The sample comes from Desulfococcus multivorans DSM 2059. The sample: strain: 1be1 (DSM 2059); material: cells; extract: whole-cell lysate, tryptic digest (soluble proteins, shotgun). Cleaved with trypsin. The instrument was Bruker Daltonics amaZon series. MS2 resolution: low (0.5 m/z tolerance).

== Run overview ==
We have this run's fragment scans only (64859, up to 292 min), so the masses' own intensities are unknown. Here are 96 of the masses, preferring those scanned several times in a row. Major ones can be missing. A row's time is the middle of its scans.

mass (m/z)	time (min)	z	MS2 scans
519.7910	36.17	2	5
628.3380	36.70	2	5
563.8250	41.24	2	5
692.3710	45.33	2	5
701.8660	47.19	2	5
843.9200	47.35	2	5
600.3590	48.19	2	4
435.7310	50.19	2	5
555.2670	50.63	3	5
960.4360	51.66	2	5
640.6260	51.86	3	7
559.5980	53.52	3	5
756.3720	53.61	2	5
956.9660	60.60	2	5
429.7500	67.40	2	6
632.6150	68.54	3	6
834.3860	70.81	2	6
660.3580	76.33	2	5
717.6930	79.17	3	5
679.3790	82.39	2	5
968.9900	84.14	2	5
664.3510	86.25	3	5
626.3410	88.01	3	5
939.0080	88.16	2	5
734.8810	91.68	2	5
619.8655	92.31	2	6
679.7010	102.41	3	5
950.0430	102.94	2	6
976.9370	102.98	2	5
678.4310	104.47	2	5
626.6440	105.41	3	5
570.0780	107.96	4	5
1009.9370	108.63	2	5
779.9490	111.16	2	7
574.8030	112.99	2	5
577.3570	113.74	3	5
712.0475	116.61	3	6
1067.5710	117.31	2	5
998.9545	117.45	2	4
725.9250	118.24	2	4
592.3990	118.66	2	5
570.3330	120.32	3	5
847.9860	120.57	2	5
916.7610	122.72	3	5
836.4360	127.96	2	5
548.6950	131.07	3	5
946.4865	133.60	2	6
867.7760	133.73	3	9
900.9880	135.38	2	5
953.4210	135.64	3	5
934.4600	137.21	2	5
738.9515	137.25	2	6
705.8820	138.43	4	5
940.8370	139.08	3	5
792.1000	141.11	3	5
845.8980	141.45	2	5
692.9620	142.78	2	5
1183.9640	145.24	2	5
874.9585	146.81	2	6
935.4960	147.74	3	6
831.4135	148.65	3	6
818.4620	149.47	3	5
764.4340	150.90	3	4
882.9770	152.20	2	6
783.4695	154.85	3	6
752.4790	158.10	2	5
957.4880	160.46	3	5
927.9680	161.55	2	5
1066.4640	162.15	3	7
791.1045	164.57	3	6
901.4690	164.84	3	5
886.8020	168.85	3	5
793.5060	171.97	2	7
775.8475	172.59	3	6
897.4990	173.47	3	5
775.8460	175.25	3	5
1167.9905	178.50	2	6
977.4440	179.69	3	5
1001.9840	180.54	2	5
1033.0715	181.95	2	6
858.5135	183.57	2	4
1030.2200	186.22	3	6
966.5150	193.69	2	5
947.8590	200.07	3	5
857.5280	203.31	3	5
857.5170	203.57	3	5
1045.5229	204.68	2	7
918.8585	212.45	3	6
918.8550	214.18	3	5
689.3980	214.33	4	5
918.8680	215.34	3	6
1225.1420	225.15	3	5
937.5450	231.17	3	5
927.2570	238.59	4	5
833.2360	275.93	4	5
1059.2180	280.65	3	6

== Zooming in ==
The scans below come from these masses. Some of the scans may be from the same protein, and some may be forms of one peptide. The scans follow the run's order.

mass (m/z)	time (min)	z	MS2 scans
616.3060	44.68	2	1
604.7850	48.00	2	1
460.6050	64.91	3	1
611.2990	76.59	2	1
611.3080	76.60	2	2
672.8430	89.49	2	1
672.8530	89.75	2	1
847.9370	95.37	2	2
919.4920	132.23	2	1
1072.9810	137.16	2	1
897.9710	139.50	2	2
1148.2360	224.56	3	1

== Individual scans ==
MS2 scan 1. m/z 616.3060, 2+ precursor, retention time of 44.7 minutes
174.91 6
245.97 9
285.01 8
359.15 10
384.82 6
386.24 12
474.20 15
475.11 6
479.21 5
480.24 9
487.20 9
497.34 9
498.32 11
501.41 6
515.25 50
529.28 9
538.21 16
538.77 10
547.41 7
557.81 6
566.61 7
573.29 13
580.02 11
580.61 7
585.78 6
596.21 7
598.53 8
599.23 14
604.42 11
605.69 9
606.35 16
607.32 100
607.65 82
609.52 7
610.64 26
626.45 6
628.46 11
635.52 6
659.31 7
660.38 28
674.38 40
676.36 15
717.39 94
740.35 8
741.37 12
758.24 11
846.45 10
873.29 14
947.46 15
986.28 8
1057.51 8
Plausible peptides: {"VGQTEGSVDLAR": "secure"}
Assigned peaks: b3 285.01 | y3 or y7 2+ 359.15 | b4 386.24 | y4 474.20 | y4 isotope 475.11 | a5 487.20 | b5-H2O 497.34 | b5-NH3 498.32 | b5 515.25 | y10 2+ 538.21 | y11-H2O 2+ 557.81 | y11 2+ 566.61 | y5 573.29 | prec-H2O 2+ 607.32 | b7 659.31 | y6 660.38 | y7 717.39 | b8-H2O 740.35 | b8-NH3 741.37 | b8 758.24 | y8 846.45 | b9 873.29 | y9 947.46

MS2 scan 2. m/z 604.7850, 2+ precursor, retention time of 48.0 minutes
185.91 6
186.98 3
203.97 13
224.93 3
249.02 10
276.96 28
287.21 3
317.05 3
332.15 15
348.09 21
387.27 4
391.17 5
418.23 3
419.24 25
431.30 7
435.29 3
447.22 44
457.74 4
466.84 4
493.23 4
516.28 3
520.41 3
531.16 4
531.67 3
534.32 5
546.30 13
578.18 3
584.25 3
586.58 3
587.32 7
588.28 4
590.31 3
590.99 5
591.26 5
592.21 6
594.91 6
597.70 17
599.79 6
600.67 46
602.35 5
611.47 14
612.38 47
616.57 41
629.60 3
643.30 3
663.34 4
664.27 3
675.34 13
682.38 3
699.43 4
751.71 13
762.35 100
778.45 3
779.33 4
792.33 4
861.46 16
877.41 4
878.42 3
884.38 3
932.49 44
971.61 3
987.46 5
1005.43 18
Plausible peptides: {"FEAVSEDVQGK": "secure"}
Assigned peaks: y2 203.97 | a2 249.02 | b2 276.96 | y3 332.15 | b3 348.09 | a4 419.24 | y4 431.30 | b4 447.22 | b5-H2O 516.28 | b5 534.32 | y5 546.30 | b6 663.34 | y6 675.34 | y7 762.35 | b7 778.45 | y8 861.46 | b8 877.41 | b8 isotope 878.42 | y9 932.49 | b9-H2O 987.46 | b9 1005.43

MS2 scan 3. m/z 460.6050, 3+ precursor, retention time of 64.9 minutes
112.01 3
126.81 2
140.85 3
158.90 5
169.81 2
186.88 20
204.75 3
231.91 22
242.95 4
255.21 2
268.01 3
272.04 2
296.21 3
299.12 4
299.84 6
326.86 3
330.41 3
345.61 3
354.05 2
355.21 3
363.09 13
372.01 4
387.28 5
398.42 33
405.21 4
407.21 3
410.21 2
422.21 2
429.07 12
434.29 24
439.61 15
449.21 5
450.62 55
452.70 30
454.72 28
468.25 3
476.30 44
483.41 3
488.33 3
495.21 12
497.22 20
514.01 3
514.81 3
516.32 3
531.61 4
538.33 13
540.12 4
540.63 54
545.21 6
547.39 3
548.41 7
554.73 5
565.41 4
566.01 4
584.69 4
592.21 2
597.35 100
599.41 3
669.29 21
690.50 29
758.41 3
Plausible peptides: {"GEIEPEKPILVR": "secure"}
Assigned peaks: b2 186.88 | a3 272.04 | y6 2+ 363.09 | y3 387.28 | y10 3+ 398.42 | b4 429.07 | prec-H2O 3+ 454.72 | y8 2+ 476.30 | b9 2+ 497.22 | y9 2+ 540.63 | y5 or y10 2+ 597.35

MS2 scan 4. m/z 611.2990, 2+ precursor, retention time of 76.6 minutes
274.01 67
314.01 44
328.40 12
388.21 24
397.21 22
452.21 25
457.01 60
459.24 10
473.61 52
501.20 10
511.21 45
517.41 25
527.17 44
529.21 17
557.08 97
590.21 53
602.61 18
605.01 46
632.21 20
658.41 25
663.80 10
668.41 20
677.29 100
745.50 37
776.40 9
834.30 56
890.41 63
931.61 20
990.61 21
Plausible peptides: {"MTVNVSMANVR": "secure"}
Assigned peaks: y2 274.01 | b3-H2O 314.01 | y3 388.21 | y4 459.24 | b5-H2O 527.17 | y5 590.21 | b6 632.21 | y6 677.29 | y7 776.40 | b8 834.30 | y8 890.41

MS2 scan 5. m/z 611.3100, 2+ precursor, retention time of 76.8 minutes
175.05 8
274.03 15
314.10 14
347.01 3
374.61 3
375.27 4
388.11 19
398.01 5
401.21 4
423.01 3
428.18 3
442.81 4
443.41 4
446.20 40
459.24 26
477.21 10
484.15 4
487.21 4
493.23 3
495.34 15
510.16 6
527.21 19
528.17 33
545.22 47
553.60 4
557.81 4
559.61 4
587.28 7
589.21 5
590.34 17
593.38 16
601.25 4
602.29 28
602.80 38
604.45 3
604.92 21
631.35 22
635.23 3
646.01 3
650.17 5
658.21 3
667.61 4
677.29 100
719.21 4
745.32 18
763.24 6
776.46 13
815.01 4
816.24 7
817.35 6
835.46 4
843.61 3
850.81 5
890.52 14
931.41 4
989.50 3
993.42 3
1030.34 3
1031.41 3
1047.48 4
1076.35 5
Same precursor as scan 4 and at about the same time. The peaks in common include scan 4's y2, y3, y4, y5, y6, y7 and y8.
Plausible peptides: {"MTVNVSMANVR": "secure"}
Assigned peaks: y1 175.05 | y2 274.03 | b3-H2O 314.10 | y3 388.11 | b4-H2O 428.18 | b4 446.20 | y4 459.24 | y9 2+ 495.34 | b5-H2O 527.21 | b5-NH3 528.17 | b5 545.22 | y5 590.34 | prec-H2O 2+ 602.29 | y6 677.29 | b7-H2O 745.32 | b7 763.24 | y7 776.46 | b8-H2O 816.24 | y8 890.52 | b9-NH3 931.41 | y9 989.50 | b10-NH3 1030.34 | b10 1047.48

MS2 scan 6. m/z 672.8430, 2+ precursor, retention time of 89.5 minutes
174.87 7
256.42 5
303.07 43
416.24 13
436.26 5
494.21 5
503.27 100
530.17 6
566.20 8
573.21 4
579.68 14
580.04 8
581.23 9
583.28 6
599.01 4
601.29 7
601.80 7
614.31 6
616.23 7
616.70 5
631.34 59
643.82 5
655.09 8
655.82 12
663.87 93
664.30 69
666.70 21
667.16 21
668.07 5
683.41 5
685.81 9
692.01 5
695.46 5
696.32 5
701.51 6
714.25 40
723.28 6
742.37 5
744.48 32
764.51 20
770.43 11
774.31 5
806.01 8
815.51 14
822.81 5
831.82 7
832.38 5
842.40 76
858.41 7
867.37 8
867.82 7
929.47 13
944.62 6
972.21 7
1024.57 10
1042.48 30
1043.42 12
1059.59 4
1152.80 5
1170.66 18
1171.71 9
Plausible peptides: {"GEVDEAIQSLQR": "secure"}
Assigned peaks: y2 303.07 | y3 416.24 | y4 503.27 | b5 530.17 | a6 573.21 | y10 2+ 579.68 | b6-H2O 583.28 | b6 601.29 | y5-NH3 614.31 | y5 631.34 | prec-H2O 2+ 663.87 | b7-H2O 696.32 | b7 714.25 | y6 744.48 | y7 815.51 | b8 842.40 | b9 929.47 | y8 944.62 | b10-H2O 1024.57 | b10 1042.48 | b10 isotope 1043.42 | y9 1059.59 | b11 1170.66 | b11 isotope 1171.71

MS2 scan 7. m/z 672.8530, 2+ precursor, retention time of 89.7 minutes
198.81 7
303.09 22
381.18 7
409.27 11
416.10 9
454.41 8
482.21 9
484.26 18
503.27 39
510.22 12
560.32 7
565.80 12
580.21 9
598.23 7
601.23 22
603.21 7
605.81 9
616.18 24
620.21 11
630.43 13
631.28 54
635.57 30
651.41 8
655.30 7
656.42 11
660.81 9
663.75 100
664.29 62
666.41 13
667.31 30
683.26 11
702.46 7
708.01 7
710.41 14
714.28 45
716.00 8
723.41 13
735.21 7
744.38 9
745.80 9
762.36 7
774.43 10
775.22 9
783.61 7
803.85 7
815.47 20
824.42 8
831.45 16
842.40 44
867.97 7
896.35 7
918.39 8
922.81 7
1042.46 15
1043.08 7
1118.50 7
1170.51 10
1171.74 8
The same precursor as scan 6 and at about the same time. Recurring here: scan 6's b10, b11, y2, y3, y4, y5, y6 and y7.
Plausible peptides: {"GEVDEAIQSLQR": "secure"}
Assigned peaks: y2 303.09 | y3 416.10 | y4 503.27 | b6 601.23 | y5 631.28 | prec-H2O 2+ 663.75 | b7 714.28 | y6 744.38 | y7 815.47 | b8-H2O 824.42 | b8 842.40 | b10 1042.46 | b11 1170.51

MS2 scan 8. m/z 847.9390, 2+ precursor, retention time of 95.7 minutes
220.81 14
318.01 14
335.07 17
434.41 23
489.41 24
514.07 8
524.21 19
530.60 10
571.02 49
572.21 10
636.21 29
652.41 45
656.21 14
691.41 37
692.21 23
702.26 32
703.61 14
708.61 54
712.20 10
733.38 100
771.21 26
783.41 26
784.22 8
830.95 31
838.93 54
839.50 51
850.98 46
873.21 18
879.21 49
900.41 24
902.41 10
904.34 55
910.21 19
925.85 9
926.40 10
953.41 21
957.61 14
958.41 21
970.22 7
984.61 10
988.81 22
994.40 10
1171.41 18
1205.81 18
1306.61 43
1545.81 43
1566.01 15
Plausible peptides: unassigned

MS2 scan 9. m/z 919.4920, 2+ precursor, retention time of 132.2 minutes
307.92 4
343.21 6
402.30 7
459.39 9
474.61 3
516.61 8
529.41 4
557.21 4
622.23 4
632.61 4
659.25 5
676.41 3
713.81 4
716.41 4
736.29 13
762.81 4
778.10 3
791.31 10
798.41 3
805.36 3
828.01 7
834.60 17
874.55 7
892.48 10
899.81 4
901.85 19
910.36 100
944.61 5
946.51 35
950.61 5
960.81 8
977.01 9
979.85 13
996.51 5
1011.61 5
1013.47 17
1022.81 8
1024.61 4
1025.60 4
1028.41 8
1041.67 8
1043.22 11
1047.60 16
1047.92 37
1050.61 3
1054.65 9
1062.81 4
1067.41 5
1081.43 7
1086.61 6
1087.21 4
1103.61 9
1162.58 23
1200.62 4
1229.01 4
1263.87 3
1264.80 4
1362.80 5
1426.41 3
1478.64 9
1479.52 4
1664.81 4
Plausible peptides: {"GLLGAYTDTPINYVNAR": "secure"}
Assigned peaks: y3-NH3 343.21 | y4 459.39 | b6-H2O 557.21 | y5 622.23 | y11 2+ 632.61 | b7 676.41 | y12 2+ 713.81 | y6 736.29 | y14 2+ 778.10 | b8 791.31 | y15 2+ 834.60 | b9-H2O 874.55 | b9 892.48 | prec-H2O 2+ 910.36 | y8 946.51 | y9 1047.92 | y10 1162.58 | b13-NH3 1362.80 | b14 1478.64 | b14 isotope 1479.52

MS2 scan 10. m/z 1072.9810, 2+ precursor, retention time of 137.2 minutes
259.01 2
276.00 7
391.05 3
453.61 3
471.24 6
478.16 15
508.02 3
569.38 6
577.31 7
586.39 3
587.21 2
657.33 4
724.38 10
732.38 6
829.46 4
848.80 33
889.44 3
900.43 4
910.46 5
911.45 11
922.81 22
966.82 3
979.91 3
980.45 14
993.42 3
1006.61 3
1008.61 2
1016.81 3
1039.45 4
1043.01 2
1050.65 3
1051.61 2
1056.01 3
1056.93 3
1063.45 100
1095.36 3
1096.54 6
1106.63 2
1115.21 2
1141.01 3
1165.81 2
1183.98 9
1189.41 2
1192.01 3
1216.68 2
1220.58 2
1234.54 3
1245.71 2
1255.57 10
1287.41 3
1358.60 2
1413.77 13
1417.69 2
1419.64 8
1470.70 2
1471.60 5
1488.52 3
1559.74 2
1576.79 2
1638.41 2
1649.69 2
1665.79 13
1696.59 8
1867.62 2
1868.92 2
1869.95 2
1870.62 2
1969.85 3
Plausible peptides: {"AIDFPENTC(cam)GQWFVSDTR isolated at M+2": "favoured", "AIDFPEN(deam)TC(cam)GQWFVSDTR isolated at M+1": "outside chance"}
Either deamidation, or the instrument picked a heavier isotope.
Assigned peaks (first sequence): y4 478.16 | y5 577.31 | y6 724.38 | y14 2+ 848.80 | y7 910.46 | y15 2+ 922.81 | y16 2+ 979.91 | prec-H2O 2+ 1063.45 | y10 1255.57 | b12 1419.64 | y12 1470.70 | b14 1665.79 | y14 1696.59

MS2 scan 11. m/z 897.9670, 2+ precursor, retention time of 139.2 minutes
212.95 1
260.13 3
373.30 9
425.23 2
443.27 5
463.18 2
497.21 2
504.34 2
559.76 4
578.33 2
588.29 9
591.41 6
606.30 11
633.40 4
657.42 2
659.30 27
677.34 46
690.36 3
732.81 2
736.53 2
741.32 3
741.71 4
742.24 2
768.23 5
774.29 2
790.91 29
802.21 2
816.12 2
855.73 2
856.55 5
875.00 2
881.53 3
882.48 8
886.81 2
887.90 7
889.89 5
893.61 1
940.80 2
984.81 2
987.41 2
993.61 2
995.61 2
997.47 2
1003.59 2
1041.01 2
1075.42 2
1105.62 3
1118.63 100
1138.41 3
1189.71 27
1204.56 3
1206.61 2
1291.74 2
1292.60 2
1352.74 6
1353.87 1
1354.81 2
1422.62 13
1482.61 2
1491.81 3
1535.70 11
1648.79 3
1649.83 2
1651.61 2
Plausible peptides: {"TIVEYAPDSEVSMILK": "secure"}
Assigned peaks: y2 260.13 | y3 373.30 | b4-H2O 425.23 | b4 443.27 | y4 504.34 | y10 2+ 559.76 | b5-H2O 588.29 | y5 591.41 | b5 606.30 | b6-H2O 659.30 | b6 677.34 | y6 690.36 | y13 2+ 741.32 | y14 2+ 790.91 | b10 1105.62 | y10 1118.63 | y11 1189.71 | b11 1204.56 | y12 1352.74 | y12 isotope 1353.87 | b13 1422.62 | b14 1535.70 | b15 1648.79 | b15 isotope 1649.83

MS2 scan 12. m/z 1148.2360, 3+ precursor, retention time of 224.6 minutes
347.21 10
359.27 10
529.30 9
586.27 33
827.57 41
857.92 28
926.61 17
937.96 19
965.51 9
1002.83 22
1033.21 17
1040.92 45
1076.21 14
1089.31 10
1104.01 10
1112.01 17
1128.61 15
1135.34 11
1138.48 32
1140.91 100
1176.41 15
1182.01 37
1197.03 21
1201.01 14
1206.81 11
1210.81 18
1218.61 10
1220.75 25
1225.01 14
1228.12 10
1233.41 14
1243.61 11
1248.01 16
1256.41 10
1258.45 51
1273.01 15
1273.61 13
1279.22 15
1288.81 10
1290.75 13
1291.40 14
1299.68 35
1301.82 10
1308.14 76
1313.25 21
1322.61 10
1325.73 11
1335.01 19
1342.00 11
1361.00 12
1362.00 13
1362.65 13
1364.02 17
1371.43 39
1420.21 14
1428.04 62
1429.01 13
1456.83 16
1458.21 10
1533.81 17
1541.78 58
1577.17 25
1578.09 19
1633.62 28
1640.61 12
Plausible peptides: {"YEEAEKELFNALEC(cam)SPGLAEAYVQLGGLALR isolated at M+2": "secure"}
Assigned peaks: y3 359.27 | y5 529.30 | y6 586.27 | y8 827.57 | y17 2+ 857.92 | y9 926.61 | y18 2+ 937.96 | y19 2+ 1002.83 | b18 2+ 1040.92 | b20 2+ 1140.91 | y23 2+ 1225.01 | b22 2+ 1258.45 | y13 1361.00 | y13 isotope 1362.00 | b24-H2O 2+ 1362.65 | b24 2+ 1371.43 | b25 2+ 1428.04 | b26 2+ or y14-NH3 1456.83 | b28 2+ 1541.78 | b29 2+ 1577.17

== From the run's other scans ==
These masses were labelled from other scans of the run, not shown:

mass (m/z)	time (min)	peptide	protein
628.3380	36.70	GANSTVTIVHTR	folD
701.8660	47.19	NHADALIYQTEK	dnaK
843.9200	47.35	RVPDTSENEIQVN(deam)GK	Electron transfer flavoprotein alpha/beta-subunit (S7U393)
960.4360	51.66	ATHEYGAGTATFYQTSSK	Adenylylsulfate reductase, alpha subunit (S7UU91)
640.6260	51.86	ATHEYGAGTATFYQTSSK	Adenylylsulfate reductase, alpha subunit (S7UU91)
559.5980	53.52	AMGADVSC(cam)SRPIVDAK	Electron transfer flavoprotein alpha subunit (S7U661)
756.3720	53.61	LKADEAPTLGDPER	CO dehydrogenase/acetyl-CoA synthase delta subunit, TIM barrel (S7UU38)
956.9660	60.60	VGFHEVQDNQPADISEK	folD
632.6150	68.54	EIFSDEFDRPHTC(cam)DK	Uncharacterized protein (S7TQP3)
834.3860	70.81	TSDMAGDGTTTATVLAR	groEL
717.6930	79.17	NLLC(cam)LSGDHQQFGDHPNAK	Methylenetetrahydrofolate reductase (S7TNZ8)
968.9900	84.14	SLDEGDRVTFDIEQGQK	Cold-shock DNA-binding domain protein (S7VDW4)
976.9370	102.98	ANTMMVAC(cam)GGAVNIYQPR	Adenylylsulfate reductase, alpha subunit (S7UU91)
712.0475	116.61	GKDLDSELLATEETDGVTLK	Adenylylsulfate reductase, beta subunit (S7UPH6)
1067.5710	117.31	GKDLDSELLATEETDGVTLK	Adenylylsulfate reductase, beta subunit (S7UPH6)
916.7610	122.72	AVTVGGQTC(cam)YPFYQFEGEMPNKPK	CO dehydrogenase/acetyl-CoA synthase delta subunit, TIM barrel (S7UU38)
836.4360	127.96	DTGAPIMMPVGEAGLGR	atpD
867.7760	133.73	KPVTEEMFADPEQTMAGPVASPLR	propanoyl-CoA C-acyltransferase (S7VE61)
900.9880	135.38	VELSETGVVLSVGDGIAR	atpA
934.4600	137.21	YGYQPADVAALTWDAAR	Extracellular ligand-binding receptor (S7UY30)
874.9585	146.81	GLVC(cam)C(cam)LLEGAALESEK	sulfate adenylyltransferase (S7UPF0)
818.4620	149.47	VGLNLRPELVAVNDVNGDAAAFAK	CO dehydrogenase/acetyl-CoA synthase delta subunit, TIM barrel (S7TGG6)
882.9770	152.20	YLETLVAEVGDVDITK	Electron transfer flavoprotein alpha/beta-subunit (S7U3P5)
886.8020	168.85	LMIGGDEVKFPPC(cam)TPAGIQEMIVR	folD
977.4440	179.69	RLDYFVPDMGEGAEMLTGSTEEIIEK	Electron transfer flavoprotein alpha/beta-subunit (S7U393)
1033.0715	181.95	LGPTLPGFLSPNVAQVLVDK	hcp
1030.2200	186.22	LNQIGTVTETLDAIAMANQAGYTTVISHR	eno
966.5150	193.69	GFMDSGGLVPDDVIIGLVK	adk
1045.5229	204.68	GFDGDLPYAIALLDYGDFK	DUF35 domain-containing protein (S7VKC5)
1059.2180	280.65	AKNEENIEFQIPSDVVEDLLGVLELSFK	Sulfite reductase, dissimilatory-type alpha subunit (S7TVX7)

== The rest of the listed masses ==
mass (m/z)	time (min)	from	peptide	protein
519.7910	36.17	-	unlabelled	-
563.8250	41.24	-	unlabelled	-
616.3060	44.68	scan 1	VGQTEGSVDLAR	ribBA
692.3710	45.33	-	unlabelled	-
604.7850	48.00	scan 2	FEAVSEDVQGK	Cobyrinic acid ac-diamide synthase (S7U1Z0)
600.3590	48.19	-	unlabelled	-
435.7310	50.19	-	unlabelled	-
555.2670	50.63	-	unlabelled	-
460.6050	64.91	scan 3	GEIEPEKPILVR	ribBA
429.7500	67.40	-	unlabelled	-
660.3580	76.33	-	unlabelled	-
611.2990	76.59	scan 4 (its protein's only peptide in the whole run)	MTVNVSMANVR	SH3b domain-containing protein (S7TVQ0) (rests on one peptide)
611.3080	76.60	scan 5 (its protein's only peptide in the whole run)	MTVNVSMANVR	SH3b domain-containing protein (S7TVQ0) (rests on one peptide)
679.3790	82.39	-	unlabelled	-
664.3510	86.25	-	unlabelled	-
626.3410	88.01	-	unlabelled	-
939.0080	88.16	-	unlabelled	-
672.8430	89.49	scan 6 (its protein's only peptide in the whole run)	GEVDEAIQSLQR	Tetratricopeptide TPR_1 repeat-containing protein (S7TVZ7) (rests on one peptide)
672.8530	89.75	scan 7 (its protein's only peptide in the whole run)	GEVDEAIQSLQR	Tetratricopeptide TPR_1 repeat-containing protein (S7TVZ7) (rests on one peptide)
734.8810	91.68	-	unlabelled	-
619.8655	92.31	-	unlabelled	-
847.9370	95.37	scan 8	unlabelled	-
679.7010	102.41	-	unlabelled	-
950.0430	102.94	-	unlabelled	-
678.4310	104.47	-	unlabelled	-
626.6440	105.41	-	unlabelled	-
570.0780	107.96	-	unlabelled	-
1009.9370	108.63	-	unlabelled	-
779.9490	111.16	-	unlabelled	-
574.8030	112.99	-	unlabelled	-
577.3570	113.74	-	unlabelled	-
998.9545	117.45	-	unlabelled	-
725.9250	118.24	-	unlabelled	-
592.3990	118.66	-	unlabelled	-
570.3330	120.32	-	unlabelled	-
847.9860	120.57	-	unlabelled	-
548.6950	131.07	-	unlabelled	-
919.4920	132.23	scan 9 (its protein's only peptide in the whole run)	GLLGAYTDTPINYVNAR	D-3-phosphoglycerate dehydrogenase (S7VBG2) (rests on one peptide)
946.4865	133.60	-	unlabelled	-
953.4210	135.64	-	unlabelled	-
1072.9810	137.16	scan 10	AIDFPENTC(cam)GQWFVSDTR isolated at M+2 (uncertain)	Cobyrinic acid ac-diamide synthase (S7U1Z0)
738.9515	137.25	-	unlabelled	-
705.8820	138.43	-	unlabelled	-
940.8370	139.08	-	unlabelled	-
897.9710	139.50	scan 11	TIVEYAPDSEVSMILK	Cobyrinic acid ac-diamide synthase (S7U1Z0)
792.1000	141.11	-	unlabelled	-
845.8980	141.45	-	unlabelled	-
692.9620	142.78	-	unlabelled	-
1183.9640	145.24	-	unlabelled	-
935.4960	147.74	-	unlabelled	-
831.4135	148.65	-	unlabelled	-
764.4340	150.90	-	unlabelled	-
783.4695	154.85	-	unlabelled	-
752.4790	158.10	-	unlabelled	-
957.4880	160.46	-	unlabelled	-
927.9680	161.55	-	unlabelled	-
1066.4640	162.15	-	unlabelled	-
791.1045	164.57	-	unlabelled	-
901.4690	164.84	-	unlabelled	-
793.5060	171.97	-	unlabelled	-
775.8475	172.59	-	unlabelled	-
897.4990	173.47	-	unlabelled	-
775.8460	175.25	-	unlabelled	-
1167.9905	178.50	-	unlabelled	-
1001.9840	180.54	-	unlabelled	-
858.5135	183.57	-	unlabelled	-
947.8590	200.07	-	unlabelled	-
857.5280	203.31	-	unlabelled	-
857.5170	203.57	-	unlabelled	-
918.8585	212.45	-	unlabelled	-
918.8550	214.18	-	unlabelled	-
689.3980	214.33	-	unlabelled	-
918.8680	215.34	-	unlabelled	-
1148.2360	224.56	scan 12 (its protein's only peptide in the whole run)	YEEAEKELFNALEC(cam)SPGLAEAYVQLGGLALR isolated at M+2	Tetratricopeptide TPR_1 repeat-containing protein (S7TVZ7) (rests on one peptide)
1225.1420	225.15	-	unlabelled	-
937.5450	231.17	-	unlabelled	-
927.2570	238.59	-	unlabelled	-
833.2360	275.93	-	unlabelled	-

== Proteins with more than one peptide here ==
- Scans 1 and 3: 2 peptides of Riboflavin biosynthesis protein RibBA (ribBA, S7VDT1). These scans cover residues 141-152 and 242-253 of its 406 residues.
- Scans 2, 10 and 11: 3 peptides of Cobyrinic acid ac-diamide synthase (dsmv_1348, S7U1Z0). These scans cover residues 80-90, 112-129 and 265-280 of its 296 residues.
- Scans 6, 7 and 12: 2 peptides of Tetratricopeptide TPR_1 repeat-containing protein (dsmv_2204, S7TVZ7). These scans cover residues 41-71 and 107-118 of its 207 residues.